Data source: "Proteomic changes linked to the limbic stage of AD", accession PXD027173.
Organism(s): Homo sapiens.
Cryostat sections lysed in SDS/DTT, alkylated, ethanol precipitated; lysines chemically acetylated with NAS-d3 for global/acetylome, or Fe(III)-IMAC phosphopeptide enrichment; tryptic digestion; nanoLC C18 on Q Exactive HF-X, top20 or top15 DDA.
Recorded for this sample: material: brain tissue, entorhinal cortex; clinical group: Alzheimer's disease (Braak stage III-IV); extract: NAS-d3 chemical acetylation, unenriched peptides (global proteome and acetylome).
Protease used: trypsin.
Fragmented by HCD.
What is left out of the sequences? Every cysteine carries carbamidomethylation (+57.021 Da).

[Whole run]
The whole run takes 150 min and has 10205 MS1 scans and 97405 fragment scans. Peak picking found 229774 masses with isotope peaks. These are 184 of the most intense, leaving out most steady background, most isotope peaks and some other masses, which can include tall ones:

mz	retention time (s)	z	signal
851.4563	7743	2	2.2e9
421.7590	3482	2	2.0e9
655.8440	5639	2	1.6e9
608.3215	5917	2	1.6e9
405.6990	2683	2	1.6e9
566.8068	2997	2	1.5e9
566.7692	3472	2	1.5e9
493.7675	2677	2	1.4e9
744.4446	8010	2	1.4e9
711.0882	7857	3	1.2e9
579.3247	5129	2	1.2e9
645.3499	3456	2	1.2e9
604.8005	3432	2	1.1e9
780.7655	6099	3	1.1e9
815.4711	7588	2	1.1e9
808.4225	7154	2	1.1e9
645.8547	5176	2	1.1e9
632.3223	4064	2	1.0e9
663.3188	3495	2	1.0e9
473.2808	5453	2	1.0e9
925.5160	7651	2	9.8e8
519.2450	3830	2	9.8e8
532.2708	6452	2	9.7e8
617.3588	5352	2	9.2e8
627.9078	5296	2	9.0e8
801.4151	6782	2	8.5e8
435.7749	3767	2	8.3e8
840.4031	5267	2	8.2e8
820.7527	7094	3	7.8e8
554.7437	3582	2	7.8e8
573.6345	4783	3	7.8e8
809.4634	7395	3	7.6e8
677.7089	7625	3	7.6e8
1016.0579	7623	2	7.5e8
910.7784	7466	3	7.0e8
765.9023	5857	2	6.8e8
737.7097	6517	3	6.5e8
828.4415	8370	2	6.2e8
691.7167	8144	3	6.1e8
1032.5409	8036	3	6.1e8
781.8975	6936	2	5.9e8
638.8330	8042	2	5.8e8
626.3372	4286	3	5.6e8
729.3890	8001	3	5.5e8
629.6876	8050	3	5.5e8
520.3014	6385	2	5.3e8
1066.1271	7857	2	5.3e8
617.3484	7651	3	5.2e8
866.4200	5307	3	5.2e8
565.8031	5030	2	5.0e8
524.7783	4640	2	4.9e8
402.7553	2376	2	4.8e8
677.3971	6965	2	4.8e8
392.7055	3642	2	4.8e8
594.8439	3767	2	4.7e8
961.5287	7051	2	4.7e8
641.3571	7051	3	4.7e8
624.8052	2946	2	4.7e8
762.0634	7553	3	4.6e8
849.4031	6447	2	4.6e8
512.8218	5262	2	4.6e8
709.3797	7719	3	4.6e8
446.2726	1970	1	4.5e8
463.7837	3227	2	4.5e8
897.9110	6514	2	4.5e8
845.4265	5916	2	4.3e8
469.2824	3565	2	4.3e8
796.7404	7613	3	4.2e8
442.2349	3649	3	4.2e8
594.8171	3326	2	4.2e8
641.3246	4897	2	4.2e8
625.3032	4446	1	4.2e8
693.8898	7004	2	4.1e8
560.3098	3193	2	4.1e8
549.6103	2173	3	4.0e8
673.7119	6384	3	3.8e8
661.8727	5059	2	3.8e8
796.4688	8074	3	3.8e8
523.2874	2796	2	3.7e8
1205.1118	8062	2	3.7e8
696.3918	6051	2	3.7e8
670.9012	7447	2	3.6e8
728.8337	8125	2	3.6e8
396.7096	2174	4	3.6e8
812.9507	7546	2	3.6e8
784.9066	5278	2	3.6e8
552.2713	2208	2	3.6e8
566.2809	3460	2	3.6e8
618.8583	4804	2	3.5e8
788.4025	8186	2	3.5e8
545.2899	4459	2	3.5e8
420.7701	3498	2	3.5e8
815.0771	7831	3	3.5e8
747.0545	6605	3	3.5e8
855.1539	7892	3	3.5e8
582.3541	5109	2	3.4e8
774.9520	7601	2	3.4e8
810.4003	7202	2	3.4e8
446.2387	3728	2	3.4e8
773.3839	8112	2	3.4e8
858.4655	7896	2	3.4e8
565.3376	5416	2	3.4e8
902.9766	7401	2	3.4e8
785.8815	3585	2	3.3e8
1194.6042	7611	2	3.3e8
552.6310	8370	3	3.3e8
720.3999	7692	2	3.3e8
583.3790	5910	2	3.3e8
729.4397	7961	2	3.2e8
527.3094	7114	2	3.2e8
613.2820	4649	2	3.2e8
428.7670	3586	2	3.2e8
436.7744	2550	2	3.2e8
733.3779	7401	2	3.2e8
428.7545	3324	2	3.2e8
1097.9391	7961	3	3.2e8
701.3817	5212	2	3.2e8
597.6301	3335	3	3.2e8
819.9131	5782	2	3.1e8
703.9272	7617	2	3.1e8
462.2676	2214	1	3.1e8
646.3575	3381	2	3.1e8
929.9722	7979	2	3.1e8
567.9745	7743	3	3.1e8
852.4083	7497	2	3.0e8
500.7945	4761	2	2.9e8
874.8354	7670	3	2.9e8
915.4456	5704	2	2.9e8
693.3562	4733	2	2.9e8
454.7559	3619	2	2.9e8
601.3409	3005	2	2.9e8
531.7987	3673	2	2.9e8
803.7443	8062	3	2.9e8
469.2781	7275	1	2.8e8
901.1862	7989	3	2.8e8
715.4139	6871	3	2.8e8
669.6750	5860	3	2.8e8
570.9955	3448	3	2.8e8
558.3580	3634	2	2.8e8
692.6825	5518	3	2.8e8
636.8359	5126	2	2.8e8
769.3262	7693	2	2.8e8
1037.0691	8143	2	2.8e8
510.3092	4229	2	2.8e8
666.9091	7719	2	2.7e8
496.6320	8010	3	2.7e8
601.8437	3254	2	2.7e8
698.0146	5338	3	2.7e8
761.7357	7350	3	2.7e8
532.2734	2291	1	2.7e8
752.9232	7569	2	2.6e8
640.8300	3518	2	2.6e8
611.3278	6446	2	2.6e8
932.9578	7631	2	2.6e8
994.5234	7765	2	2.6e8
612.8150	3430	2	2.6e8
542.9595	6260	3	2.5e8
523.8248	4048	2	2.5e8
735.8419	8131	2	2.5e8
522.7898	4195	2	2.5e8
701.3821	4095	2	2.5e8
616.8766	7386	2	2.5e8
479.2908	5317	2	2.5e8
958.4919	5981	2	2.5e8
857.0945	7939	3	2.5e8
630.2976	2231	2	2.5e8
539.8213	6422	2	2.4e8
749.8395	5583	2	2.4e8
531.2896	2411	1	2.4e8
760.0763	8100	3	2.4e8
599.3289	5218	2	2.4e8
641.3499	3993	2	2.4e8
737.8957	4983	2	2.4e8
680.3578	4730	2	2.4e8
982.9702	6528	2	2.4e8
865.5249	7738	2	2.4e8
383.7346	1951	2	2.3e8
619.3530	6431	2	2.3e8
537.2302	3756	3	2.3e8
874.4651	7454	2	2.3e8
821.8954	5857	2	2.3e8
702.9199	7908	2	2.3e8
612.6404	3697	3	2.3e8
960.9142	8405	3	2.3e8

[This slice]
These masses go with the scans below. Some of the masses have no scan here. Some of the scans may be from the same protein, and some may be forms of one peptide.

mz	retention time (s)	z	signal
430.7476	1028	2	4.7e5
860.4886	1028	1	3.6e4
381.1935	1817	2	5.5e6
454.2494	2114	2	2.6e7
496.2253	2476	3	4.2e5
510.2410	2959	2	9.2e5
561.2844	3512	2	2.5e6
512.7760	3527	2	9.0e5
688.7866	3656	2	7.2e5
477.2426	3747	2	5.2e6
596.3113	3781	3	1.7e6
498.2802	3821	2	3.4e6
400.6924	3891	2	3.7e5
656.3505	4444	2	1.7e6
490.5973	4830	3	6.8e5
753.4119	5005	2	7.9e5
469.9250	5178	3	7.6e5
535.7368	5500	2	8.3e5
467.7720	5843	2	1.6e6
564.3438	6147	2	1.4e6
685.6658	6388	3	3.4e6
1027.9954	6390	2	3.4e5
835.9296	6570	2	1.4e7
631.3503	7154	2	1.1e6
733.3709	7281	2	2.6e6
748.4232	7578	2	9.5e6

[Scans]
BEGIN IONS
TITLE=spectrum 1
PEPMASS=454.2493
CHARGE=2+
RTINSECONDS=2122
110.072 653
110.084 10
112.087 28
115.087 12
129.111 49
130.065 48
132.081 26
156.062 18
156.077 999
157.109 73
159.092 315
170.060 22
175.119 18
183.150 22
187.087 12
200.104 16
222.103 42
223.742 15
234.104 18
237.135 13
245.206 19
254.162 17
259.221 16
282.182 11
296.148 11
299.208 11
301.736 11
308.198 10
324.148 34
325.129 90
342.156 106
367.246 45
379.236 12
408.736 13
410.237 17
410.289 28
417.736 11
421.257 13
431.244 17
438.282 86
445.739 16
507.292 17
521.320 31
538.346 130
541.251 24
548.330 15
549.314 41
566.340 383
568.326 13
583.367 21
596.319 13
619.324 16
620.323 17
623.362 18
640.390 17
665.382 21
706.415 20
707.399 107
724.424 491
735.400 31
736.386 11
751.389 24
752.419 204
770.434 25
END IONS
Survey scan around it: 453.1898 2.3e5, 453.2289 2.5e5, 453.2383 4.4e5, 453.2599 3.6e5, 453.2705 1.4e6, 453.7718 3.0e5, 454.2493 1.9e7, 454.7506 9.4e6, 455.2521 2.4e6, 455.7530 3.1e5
Interpreted peaks: 175.119 = y1; 541.251 = y4; 751.389 = y6; 254.162 = b2; 367.246 = b3; 157.109 = y1-18; 237.135 = b2-17; 445.739 = p-17^2; 112.087 = imm(R-17)
Sequence: RPLKAS(+79.97)R
Conf.: 0.80
Alternatives: RPT(+79.97)KIGR (prob. 0.10)
More than one peptide fits the precursor and some of the fragments.

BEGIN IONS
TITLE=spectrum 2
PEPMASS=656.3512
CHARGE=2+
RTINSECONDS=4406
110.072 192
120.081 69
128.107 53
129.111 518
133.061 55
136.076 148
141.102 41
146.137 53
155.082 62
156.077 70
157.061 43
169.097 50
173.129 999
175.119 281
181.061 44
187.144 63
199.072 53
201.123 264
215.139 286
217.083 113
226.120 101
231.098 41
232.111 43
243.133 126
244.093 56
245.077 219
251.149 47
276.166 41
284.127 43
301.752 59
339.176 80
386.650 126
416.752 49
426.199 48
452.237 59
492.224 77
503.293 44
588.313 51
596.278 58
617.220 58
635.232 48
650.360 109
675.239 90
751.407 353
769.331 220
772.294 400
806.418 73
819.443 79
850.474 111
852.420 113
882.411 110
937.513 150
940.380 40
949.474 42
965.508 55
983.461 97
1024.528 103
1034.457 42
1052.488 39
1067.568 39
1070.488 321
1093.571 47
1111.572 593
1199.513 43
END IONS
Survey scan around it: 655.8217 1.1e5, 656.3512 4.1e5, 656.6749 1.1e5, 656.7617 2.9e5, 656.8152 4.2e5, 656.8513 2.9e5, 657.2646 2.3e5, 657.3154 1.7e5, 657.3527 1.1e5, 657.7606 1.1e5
Interpreted peaks: 175.119 = y1; 276.166 = y2; 503.293 = y4; 650.360 = y5; 751.407 = y6; 850.474 = y7; 937.513 = y8; 1111.572 = y10; 201.123 = b2; 1093.571 = y10-18; 173.129 = a2; 120.081 = imm(F)
Sequence: TVSSSVTFQVTR
Conf.: 0.99
Alternatives: nothing close

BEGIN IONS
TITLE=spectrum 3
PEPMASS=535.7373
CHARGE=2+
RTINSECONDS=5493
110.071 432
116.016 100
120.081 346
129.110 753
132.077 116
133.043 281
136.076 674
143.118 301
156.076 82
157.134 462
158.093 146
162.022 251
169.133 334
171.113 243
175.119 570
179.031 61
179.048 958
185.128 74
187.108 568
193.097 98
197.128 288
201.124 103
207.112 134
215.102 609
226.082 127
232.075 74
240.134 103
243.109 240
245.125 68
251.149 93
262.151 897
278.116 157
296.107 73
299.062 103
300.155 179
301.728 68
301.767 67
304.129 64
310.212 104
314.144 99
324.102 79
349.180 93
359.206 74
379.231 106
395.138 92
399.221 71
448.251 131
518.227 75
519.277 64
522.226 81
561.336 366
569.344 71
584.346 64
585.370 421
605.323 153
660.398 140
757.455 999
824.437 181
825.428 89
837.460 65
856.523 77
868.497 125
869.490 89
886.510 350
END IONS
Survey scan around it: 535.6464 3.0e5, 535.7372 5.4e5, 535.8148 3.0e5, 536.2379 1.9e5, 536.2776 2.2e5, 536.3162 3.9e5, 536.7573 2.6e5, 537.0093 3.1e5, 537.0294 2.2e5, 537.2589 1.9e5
Interpreted peaks: 179.048 = y1; 278.116 = y2; 171.113 = b2; 300.155 = b3; 399.221 = b4; 143.118 = a2; 133.043 = imm(C(cam)); 136.076 = imm(Y)
Sequence: AVEVACYVC
Conf.: 0.75
Alternatives: something else (prob. 0.25)

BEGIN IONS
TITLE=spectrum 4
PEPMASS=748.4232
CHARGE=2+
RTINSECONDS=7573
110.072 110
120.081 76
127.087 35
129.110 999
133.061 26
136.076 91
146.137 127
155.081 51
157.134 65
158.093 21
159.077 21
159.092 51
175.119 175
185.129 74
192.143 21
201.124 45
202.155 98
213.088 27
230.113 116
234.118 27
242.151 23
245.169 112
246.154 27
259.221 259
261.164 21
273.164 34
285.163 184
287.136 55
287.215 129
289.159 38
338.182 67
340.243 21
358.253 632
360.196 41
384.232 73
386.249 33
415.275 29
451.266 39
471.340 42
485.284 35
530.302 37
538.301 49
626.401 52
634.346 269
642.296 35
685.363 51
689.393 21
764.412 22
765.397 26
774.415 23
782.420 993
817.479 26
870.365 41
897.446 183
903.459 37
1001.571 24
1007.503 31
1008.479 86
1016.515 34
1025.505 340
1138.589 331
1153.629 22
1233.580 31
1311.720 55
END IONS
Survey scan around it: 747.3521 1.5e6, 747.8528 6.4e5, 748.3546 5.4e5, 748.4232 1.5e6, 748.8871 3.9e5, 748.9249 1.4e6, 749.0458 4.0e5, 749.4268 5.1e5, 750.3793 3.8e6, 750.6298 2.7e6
Interpreted peaks: no assignments
Sequence: unknown

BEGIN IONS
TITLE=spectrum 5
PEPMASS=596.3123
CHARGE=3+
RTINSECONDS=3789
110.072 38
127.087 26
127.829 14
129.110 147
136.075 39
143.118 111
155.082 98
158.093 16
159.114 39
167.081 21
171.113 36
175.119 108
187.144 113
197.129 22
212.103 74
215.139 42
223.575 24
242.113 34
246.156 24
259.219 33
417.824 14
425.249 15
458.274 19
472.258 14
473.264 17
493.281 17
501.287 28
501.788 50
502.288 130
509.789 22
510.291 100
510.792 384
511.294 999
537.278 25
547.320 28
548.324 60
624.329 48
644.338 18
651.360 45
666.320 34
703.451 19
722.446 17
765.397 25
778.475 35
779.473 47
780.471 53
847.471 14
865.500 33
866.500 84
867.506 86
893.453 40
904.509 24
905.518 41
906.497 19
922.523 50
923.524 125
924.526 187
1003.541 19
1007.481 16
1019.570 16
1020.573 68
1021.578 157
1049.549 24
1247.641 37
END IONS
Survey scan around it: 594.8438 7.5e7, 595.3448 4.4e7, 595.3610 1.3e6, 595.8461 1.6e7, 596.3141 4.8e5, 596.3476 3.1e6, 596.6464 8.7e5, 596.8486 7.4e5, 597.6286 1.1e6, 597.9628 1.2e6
Interpreted peaks: 175.119 = y1; 651.360 = y5; 765.397 = y6; 893.453 = y7; 1049.549 = y9; 1247.641 = y11; 624.329 = y11^2; 215.139 = b2; 158.093 = y1-17; 537.278 = y4-17; 197.129 = b2-18; 187.144 = a2; 110.072 = imm(H)
Sequence: TLNPNPTGVQNPHIER
Conf.: 0.90
Alternatives: nothing close

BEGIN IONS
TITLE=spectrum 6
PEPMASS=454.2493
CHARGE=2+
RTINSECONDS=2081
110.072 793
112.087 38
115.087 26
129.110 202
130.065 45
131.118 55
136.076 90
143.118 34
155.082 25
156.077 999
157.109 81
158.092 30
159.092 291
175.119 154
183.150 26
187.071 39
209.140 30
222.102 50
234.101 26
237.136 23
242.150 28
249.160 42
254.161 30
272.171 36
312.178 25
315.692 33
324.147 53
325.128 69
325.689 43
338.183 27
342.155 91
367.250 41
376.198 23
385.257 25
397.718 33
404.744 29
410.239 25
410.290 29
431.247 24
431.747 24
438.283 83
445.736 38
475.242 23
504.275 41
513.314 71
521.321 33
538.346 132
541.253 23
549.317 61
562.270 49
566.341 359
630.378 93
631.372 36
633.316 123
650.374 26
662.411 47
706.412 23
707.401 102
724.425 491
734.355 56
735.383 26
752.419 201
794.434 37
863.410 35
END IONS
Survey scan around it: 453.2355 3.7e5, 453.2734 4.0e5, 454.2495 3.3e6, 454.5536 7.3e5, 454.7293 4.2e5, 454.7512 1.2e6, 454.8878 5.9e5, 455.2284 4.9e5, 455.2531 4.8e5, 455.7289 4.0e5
Interpreted peaks: 175.119 = y1; 541.253 = y4; 376.198 = y6^2; 254.161 = b2; 367.250 = b3; 157.109 = y1-18; 158.092 = y1-17; 734.355 = y6-17; 237.136 = b2-17; 445.736 = p-17^2; 112.087 = imm(R-17)
Sequence: RPLKAS(+79.97)R
Conf.: 0.85
Alternatives: something else (prob. 0.15)

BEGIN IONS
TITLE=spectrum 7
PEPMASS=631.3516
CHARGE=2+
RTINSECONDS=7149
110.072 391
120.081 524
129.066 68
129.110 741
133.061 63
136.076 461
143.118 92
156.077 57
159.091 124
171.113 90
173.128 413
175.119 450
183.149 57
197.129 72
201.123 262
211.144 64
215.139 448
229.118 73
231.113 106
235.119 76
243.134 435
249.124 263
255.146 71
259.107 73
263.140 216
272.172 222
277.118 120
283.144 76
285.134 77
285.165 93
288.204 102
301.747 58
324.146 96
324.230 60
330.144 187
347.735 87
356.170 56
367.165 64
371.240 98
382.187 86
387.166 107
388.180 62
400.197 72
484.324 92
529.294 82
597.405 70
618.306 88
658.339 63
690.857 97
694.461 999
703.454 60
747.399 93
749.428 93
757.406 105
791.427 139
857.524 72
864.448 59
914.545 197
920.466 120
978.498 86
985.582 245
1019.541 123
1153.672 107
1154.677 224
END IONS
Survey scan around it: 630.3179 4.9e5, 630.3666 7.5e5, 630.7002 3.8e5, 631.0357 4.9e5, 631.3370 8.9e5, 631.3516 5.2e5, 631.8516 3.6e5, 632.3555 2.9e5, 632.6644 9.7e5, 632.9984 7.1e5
Interpreted peaks: 175.119 = y1; 272.172 = y2; 371.240 = y3; 484.324 = y4; 597.405 = y5; 694.461 = y6; 347.735 = y6^2; 857.524 = y7; 914.545 = y8; 985.582 = y9; 277.118 = b2; 255.146 = y2-17; 259.107 = b2-18; 330.144 = b3-18; 387.166 = b4-18; 249.124 = a2; 129.066 = AG internal; 183.149 = PL-28 internal; 197.129 = VP internal; 211.144 = PL internal; 324.230 = PLL internal; 120.081 = imm(F); 136.076 = imm(Y)
Sequence: EFAGYPLLVPR
Conf.: 0.99
Alternatives: nothing close

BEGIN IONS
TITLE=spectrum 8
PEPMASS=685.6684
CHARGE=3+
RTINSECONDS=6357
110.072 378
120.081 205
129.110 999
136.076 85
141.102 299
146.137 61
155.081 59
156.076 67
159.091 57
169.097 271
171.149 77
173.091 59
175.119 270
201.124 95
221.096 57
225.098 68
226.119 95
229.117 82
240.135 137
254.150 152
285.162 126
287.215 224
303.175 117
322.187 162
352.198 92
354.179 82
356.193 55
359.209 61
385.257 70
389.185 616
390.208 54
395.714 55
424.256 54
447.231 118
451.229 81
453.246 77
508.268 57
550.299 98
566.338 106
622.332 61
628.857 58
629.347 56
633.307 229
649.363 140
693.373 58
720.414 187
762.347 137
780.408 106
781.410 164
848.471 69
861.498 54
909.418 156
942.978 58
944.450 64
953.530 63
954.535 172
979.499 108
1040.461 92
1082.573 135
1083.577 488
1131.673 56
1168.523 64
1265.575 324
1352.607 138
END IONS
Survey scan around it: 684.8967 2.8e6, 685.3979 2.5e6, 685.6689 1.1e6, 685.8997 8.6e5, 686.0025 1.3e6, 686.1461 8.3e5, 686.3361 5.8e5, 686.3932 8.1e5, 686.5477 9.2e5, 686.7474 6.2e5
Interpreted peaks: 175.119 = y1; 303.175 = y2; 390.208 = y3; 447.231 = y4; 633.307 = y5; 762.347 = y6; 909.418 = y7; 1040.461 = y8; 1168.523 = y10; 1265.575 = y11; 1352.607 = y12; 169.097 = b2; 226.119 = b3; 354.179 = b5; 453.246 = b6; 352.198 = b8^2; 395.714 = b9^2; 508.268 = b12^2; 141.102 = a2; 110.072 = imm(H); 120.081 = imm(F); 159.091 = imm(W)
Sequence: PAGGAVLHSPGAMFEWGSQR
Conf.: 0.99
Alternatives: nothing close

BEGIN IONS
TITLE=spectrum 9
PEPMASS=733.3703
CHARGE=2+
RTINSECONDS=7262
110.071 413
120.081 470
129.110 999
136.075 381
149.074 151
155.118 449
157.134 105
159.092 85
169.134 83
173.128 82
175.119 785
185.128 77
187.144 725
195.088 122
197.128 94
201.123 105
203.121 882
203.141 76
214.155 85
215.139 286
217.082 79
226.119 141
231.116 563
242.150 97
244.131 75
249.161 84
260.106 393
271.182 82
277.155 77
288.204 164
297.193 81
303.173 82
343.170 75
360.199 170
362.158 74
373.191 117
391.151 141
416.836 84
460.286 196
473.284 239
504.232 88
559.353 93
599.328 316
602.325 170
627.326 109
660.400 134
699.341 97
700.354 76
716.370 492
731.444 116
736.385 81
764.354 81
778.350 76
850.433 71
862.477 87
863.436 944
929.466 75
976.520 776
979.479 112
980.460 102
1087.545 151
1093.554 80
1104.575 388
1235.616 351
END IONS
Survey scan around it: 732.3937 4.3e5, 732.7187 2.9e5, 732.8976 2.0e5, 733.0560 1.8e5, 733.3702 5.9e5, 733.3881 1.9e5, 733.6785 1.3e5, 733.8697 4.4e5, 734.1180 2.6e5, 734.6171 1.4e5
Interpreted peaks: 175.119 = y1; 360.199 = y3; 473.284 = y4; 602.325 = y5; 716.370 = y6; 863.436 = y7; 976.520 = y8; 1104.575 = y9; 1235.616 = y10; 231.116 = b2; 362.158 = b3; 343.170 = y3-17; 699.341 = y6-17; 1087.545 = y9-17; 203.121 = a2; 214.155 = QL-28 internal; 242.150 = QL internal; 260.106 = MQ internal; 373.191 = MQL internal; 504.232 = MMQL internal; 120.081 = imm(F)
Sequence: VMMQLFNEINAR
Conf.: 0.99
Alternatives: nothing close

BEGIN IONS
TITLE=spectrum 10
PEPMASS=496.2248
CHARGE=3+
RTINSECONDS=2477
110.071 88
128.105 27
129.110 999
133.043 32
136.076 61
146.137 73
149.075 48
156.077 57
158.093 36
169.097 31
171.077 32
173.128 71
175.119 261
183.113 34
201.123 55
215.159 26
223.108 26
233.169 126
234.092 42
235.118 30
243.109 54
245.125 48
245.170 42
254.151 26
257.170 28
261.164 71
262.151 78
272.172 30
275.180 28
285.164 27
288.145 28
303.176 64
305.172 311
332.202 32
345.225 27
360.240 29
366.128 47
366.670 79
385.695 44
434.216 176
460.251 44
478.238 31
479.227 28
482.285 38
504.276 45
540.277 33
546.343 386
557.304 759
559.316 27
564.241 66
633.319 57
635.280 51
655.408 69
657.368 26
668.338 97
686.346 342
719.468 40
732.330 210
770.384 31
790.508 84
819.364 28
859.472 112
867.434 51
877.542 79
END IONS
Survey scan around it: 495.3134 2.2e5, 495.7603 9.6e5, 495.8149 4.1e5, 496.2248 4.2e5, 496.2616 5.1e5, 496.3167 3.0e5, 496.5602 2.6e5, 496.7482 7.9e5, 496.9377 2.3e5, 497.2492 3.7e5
Interpreted peaks: 175.119 = y1; 262.151 = y2; 504.276 = y4; 633.319 = y5; 770.384 = y6; 385.695 = y6^2; 867.434 = y7; 434.216 = y7^2; 158.093 = y1-17; 245.125 = y2-17; 133.043 = a1; 234.092 = a2; 110.071 = imm(H)
Sequence: CTVDGSPHELESR
Conf.: 0.99
Alternatives: nothing close

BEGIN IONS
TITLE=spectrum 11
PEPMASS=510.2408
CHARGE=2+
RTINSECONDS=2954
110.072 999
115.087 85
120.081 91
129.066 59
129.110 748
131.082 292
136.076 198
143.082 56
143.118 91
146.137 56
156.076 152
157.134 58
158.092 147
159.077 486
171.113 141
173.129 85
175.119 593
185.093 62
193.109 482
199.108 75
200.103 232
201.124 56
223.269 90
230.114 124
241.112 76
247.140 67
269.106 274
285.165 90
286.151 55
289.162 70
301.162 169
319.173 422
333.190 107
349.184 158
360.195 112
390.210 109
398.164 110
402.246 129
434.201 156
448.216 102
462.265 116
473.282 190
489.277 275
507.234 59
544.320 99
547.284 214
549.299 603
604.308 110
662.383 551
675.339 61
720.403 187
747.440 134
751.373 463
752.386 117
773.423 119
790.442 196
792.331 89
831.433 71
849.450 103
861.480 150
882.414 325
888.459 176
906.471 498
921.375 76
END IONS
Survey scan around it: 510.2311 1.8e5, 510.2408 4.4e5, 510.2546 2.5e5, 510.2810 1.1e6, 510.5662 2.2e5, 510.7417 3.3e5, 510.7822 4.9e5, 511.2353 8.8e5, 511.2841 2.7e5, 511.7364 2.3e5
Interpreted peaks: 175.119 = y1; 319.173 = y3; 390.210 = y4; 489.277 = y5; 604.308 = y6; 751.373 = y7; 882.414 = y8; 269.106 = b2; 158.092 = y1-17; 301.162 = y3-18; 398.164 = b3-18; 241.112 = a2; 110.072 = imm(H); 120.081 = imm(F)
Sequence: HMFDVASGR
Conf.: 0.99
Alternatives: nothing close
Probably mixed in: SAAQLSLSSR, charge 2, m/z 510.28; its peaks: 159.077 = b2; 230.114 = b3; 349.184 = y3; 462.265 = y4; 549.299 = y5; 662.383 = y6; 790.442 = y7; 861.480 = y8

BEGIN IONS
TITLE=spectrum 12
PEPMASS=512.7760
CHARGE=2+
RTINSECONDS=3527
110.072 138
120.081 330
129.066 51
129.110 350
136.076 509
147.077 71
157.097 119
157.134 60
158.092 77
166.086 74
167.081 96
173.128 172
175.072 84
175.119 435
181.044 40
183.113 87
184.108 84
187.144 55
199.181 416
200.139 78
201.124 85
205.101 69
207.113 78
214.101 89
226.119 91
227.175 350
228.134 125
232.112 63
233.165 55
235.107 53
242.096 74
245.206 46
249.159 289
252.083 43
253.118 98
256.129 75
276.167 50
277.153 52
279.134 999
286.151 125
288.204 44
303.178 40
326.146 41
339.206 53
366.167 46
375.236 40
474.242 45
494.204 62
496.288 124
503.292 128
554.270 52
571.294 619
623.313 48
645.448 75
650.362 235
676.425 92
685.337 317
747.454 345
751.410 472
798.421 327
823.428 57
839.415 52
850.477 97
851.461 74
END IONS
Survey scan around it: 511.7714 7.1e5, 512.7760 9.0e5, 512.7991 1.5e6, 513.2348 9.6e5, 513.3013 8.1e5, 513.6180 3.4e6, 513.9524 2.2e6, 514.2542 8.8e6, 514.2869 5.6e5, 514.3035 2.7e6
Relative to scan 2, the neutral mass is about 287.15 Da lighter. Shared peaks include scan 2's y1, y2, y4, y5, y6 and y7.
Interpreted peaks: 175.119 = y1; 276.167 = y2; 375.236 = y3; 503.292 = y4; 650.362 = y5; 751.410 = y6; 850.477 = y7; 175.072 = b2; 158.092 = y1-17; 256.129 = b3-18; 147.077 = a2; 120.081 = imm(F)
Sequence: SSVTFQVTR
Conf.: 0.99
Alternatives: nothing close

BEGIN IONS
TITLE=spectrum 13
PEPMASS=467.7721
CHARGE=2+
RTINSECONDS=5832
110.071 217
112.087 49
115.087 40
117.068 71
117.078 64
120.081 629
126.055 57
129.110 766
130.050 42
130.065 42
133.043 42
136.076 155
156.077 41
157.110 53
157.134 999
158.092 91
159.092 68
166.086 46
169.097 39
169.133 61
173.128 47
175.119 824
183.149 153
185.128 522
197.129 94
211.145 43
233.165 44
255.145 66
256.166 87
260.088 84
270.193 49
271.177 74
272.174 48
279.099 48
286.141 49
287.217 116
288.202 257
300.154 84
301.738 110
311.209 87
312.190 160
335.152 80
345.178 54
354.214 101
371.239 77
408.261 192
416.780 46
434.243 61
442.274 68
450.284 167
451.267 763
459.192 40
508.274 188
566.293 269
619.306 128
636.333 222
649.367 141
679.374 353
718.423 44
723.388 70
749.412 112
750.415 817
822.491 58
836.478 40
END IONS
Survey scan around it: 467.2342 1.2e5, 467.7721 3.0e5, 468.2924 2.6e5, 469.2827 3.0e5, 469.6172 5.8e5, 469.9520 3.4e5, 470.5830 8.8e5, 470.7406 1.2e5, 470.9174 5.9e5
Interpreted peaks: 175.119 = y1; 288.202 = y2; 451.267 = y3; 566.293 = y4; 679.374 = y5; 750.415 = y6; 185.128 = b2; 256.166 = b3; 157.110 = y1-18; 158.092 = y1-17; 270.193 = y2-18; 271.177 = y2-17; 434.243 = y3-17; 157.134 = a2; 279.099 = DY internal; 300.154 = ALD internal; 112.087 = imm(R-17); 136.076 = imm(Y)
Sequence: ALALDYLR
Conf.: 0.99
Alternatives: nothing close

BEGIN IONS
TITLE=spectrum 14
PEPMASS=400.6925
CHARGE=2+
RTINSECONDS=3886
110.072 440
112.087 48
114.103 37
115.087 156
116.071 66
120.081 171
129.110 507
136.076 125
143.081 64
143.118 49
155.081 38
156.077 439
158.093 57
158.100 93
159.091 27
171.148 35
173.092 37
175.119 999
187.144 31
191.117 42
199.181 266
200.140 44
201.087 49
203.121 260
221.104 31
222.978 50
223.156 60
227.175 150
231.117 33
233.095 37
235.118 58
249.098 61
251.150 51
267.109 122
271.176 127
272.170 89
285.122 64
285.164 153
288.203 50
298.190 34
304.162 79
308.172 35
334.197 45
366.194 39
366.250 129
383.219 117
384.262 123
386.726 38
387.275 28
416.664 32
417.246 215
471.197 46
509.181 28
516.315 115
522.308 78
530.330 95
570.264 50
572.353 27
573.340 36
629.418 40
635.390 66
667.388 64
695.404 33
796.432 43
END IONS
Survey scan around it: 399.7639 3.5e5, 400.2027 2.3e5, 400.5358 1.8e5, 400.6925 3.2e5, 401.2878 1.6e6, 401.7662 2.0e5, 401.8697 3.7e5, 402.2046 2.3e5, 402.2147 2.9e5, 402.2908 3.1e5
Interpreted peaks: no assignments
Sequence: unidentified

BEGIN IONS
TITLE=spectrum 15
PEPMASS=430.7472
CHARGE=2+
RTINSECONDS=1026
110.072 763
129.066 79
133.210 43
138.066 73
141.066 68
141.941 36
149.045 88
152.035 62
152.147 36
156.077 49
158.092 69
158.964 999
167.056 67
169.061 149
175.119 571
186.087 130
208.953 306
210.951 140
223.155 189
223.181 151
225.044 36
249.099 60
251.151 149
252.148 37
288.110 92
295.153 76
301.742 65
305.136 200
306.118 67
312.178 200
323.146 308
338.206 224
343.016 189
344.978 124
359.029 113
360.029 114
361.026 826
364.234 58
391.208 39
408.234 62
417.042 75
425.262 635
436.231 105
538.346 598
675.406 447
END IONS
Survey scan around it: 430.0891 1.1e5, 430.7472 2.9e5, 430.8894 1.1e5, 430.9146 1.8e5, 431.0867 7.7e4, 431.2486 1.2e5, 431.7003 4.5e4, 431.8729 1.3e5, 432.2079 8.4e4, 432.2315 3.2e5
Interpreted peaks: 175.119 = y1; 312.178 = y2; 425.262 = y3; 538.346 = y4; 675.406 = y5; 338.206 = y5^2; 186.087 = b2; 323.146 = b3; 436.231 = b4; 408.234 = y3-17; 169.061 = b2-17; 305.136 = b3-18; 306.118 = b3-17; 158.092 = a2; 295.153 = a3; 223.155 = HI-28 internal; 251.151 = HI internal; 364.234 = HII internal; 110.072 = imm(H)
Sequence: GQHIIHR
Conf.: 0.99
Alternatives: nothing close

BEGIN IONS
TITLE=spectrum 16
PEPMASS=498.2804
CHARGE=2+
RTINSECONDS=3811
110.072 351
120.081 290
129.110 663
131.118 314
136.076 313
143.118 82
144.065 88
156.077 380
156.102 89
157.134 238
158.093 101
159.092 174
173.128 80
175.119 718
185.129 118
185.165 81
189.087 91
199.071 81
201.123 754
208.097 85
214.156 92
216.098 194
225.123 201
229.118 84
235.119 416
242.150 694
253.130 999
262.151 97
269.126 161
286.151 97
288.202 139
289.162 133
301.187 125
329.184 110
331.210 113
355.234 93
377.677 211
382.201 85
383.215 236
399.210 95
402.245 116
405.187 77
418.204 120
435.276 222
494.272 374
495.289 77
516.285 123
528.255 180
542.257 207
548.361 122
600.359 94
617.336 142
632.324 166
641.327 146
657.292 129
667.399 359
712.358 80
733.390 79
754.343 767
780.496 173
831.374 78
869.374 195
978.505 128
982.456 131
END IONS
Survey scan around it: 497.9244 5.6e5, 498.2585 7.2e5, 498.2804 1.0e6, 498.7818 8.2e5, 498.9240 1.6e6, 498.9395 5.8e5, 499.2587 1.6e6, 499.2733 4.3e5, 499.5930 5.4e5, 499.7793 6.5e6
Interpreted peaks: 156.077 = y1; 253.130 = y2; 542.257 = y5; 641.327 = y6; 242.150 = b2; 355.234 = b3; 235.119 = y2-18; 225.123 = b2-17; 214.156 = a2; 110.072 = imm(H)
Sequence: IQLVTSTPH
Conf.: 0.98
Alternatives: nothing close

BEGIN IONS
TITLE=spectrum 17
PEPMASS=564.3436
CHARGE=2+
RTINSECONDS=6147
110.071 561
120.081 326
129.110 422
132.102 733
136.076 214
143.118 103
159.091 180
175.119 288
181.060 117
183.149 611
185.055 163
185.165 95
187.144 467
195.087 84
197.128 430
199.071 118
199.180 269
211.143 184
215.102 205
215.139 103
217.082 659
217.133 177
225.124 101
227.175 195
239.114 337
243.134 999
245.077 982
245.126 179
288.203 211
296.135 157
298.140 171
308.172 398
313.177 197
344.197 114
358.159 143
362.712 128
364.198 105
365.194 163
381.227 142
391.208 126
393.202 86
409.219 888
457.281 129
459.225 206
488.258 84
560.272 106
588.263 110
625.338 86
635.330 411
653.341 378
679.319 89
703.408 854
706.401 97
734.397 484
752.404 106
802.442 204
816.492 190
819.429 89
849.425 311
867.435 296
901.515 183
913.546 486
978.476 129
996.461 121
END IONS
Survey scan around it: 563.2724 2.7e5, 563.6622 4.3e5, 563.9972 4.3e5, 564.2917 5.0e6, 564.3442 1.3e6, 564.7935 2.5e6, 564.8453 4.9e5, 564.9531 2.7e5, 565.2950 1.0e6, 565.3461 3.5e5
Interpreted peaks: 175.119 = y1; 288.203 = y2; 703.408 = y6; 816.492 = y7; 913.546 = y8; 457.281 = y8^2; 215.139 = b2; 197.128 = b2-18; 187.144 = a2
Sequence: TLPISLQSIR
Conf.: 0.99
Alternatives: nothing close

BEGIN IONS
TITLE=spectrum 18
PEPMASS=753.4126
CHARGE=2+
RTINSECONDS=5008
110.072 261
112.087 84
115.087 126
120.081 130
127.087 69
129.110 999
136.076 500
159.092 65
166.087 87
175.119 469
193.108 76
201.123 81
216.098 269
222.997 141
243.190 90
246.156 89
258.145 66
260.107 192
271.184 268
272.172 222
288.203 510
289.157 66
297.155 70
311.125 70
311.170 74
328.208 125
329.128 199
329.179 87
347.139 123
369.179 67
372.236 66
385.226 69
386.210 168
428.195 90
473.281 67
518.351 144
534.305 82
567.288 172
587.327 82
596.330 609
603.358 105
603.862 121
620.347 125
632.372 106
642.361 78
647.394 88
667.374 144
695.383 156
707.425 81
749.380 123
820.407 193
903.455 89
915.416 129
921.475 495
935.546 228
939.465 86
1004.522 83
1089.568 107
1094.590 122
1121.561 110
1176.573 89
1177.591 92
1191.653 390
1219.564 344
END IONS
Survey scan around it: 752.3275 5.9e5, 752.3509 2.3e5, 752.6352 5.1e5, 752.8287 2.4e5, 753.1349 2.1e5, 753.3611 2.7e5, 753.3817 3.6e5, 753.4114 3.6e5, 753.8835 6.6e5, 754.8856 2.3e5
Interpreted peaks: no assignments
Sequence: unidentified

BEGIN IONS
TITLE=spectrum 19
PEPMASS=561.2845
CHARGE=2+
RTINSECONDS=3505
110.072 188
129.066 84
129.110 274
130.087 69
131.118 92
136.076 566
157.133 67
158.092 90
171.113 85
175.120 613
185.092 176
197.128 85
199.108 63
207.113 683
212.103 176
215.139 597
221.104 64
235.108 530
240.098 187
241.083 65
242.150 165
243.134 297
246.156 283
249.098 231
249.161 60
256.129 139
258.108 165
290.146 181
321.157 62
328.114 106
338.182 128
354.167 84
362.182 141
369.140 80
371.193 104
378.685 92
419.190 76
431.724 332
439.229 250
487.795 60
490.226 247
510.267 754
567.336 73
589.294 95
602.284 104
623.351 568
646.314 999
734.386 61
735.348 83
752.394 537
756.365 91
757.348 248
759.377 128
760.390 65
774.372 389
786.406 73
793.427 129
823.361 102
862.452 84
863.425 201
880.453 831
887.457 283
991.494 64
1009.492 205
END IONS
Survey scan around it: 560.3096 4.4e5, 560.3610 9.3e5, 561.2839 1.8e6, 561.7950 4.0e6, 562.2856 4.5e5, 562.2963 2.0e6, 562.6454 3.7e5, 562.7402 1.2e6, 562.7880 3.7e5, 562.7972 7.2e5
Interpreted peaks: 175.120 = y1; 290.146 = y2; 419.190 = y3; 490.226 = y4; 589.294 = y5; 646.314 = y6; 774.372 = y7; 887.457 = y8; 235.108 = b2; 158.092 = y1-17; 756.365 = y7-18; 757.348 = y7-17; 378.685 = y7-18^2; 207.113 = a2; 136.076 = imm(Y)
Sequence: AYLQGVAEDR
Conf.: 0.99
Alternatives: nothing close
Probably mixed in: LEQEIATYR, charge 2, m/z 561.79; its peaks: 243.134 = b2; 338.182 = y2; 371.193 = b3; 439.229 = y3; 510.267 = y4; 623.351 = y5; 752.394 = y6; 880.453 = y7; 1009.492 = y8

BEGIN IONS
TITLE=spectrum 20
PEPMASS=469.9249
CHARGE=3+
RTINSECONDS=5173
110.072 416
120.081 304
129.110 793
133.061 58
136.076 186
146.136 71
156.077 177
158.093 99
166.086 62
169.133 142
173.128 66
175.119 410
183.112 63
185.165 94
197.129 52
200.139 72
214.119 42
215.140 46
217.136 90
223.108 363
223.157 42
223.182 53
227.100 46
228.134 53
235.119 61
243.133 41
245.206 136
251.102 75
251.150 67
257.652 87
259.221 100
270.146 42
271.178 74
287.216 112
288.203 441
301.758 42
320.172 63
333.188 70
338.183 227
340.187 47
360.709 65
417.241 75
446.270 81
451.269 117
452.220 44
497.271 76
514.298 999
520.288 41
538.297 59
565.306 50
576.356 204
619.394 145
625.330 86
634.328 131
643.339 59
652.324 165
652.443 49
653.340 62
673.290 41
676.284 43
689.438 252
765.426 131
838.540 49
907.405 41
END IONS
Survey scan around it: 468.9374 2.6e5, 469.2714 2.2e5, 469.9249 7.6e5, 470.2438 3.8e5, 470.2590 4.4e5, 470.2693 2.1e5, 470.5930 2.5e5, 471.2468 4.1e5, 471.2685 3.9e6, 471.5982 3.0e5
Interpreted peaks: 175.119 = y1; 288.203 = y2; 417.241 = y3; 514.298 = y4; 257.652 = y4^2; 643.339 = y5; 338.183 = b3; 451.269 = b4; 538.297 = b5; 765.426 = b7; 158.093 = y1-17; 271.178 = y2-17; 497.271 = y4-17; 625.330 = y5-18; 183.112 = b2-18; 320.172 = b3-18; 520.288 = b5-18; 634.328 = b6-18; 173.128 = a2; 200.139 = NL-28 internal; 215.140 = LE-28 internal; 223.157 = IH-28 internal; 227.100 = EP internal; 228.134 = NL internal; 243.133 = LE internal; 251.150 = IH internal; 340.187 = LEP internal; 110.072 = imm(H)
Sequence: SIHISNLEPELR
Conf.: 0.99
Alternatives: nothing close

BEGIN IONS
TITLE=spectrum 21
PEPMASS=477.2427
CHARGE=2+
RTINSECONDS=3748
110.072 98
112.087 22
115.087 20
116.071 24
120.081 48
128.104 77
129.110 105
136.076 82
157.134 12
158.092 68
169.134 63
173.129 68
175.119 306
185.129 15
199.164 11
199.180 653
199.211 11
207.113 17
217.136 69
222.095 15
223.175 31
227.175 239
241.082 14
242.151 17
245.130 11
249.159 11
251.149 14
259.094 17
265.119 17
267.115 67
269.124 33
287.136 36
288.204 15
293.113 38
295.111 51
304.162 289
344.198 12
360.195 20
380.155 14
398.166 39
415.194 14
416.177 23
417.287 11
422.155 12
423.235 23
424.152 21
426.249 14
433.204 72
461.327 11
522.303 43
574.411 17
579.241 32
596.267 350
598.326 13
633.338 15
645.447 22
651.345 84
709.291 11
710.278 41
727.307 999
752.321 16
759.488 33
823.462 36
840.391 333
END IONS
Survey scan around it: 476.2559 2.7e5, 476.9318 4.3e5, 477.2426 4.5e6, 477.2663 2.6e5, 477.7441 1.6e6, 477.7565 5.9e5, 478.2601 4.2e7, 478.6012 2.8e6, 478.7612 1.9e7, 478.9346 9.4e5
Interpreted peaks: 175.119 = y1; 304.162 = y2; 433.204 = y3; 596.267 = y4; 727.307 = y5; 840.391 = y6; 227.175 = b2; 158.092 = y1-17; 287.136 = y2-17; 415.194 = y3-18; 416.177 = y3-17; 579.241 = y4-17; 709.291 = y5-18; 710.278 = y5-17; 199.180 = a2; 217.136 = LM-28 internal; 241.082 = EE-18 internal; 245.130 = LM internal; 259.094 = EE internal; 265.119 = YE-28 internal; 267.115 = MY-28 internal; 293.113 = YE internal; 295.111 = MY internal; 422.155 = YEE internal; 424.152 = MYE internal; 112.087 = imm(R-17); 136.076 = imm(Y)
Sequence: ILMYEER
Conf.: 0.99
Alternatives: nothing close

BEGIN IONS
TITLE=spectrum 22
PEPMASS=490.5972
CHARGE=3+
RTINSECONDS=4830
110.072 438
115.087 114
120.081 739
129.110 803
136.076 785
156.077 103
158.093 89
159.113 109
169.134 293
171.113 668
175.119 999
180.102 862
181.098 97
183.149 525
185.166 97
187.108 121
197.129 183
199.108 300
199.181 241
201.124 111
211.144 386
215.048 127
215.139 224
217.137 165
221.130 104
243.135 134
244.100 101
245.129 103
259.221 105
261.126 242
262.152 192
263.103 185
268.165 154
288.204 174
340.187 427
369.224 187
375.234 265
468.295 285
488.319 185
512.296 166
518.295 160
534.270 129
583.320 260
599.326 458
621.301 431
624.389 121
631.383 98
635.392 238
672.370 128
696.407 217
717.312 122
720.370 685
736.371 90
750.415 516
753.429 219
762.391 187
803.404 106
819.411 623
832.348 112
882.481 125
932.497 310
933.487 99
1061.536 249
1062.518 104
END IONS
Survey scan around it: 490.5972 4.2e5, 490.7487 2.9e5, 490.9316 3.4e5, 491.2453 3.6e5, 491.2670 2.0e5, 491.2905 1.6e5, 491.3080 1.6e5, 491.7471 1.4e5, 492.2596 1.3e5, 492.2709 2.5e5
Interpreted peaks: 175.119 = y1; 288.204 = y2; 512.296 = y4; 599.326 = y5; 762.391 = y6; 819.411 = y7; 932.497 = y8; 1061.536 = y9; 199.108 = b2; 158.093 = y1-17; 181.098 = b2-18; 171.113 = a2; 268.165 = a3; 340.187 = PLE internal; 110.072 = imm(H); 136.076 = imm(Y)
Sequence: PTPLEIGYSSHLR
Conf.: 0.99
Alternatives: nothing close

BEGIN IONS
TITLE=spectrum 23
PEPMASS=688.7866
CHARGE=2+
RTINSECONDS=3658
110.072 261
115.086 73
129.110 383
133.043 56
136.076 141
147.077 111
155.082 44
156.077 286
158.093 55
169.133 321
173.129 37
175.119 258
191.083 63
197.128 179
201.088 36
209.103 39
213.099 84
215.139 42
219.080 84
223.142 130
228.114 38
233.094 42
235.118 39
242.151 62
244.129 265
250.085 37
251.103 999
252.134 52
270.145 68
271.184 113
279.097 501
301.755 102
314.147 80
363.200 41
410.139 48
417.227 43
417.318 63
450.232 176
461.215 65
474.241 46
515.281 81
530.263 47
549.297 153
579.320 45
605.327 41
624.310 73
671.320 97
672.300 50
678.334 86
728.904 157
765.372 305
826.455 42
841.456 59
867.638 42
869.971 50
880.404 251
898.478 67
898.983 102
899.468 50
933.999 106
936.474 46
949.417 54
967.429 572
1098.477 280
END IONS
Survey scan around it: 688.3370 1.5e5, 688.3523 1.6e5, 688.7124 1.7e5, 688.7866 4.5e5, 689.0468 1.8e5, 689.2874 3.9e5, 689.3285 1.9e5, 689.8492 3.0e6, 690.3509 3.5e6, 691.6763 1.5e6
Interpreted peaks: 175.119 = y1; 363.200 = y3; 450.232 = y4; 549.297 = y5; 678.334 = y6; 765.372 = y7; 880.404 = y8; 967.429 = y9; 1098.477 = y10; 279.097 = b2; 410.139 = b3; 158.093 = y1-17; 949.417 = y9-18; 251.103 = a2; 191.083 = MS-28 internal; 219.080 = MS internal; 136.076 = imm(Y)
Sequence: DYMSDSEVSSTR
Conf.: 0.99
Alternatives: nothing close

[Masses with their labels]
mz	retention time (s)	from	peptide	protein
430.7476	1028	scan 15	GQHIIHR	STK32C
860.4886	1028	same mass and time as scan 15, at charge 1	GQHIIHR	STK32C
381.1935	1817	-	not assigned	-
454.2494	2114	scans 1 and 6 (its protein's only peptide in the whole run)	RPLKAS(+79.97)R	RMND1 (rests on one peptide)
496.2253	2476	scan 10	CTVDGSPHELESR	STRN4
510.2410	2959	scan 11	HMFDVASGR	SPATA20
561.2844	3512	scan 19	AYLQGVAEDR	PCLO
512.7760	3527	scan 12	SSVTFQVTR	CADM3
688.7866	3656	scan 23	DYMSDSEVSSTR	PCLO
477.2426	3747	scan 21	ILMYEER	MAP2K4
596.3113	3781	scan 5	TLNPNPTGVQNPHIER	MAP2K4
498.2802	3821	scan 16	IQLVTSTPH	CADM3
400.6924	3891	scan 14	not assigned	-
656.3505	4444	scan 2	TVSSSVTFQVTR	CADM3
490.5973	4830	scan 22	PTPLEIGYSSHLR	PCLO
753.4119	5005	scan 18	not assigned	-
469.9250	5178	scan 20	SIHISNLEPELR	SFXN3
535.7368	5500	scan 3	AVEVACYVC (uncertain)	MAP2K4, if the peptide is right
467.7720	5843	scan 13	ALALDYLR	STK32C
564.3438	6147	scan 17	TLPISLQSIR	LRPPRC
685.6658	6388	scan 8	PAGGAVLHSPGAMFEWGSQR	ROGDI
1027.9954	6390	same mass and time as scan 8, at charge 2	PAGGAVLHSPGAMFEWGSQR	ROGDI
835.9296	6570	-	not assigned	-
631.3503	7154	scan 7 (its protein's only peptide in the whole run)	EFAGYPLLVPR	ELFN2 (rests on one peptide)
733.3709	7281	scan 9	VMMQLFNEINAR	ATP2B2 (or a close relative)
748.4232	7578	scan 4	not assigned	-

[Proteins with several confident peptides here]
- Scans 2, 12 and 16: 3 peptides of Cell adhesion molecule 3 (CADM3, Q8N126). These scans cover residues 83-91 and 189-200 of its 398 residues.
- Scans 5 and 21: 2 peptides of Dual specificity mitogen-activated protein kinase kinase 4 (MAP2K4, P45985). These scans cover residues 60-75 and 367-373 of its 399 residues. Scan 3 may belong here too.
- Scans 13 and 15: 2 peptides of Serine/threonine-protein kinase 32C (STK32C, Q86UX6). These scans cover residues 201-215 of its 486 residues.
- Scans 19, 22 and 23: 3 peptides of Protein piccolo (PCLO, Q9Y6V0). These scans cover residues 3593-3605 and 3822-3843 of its 5142 residues.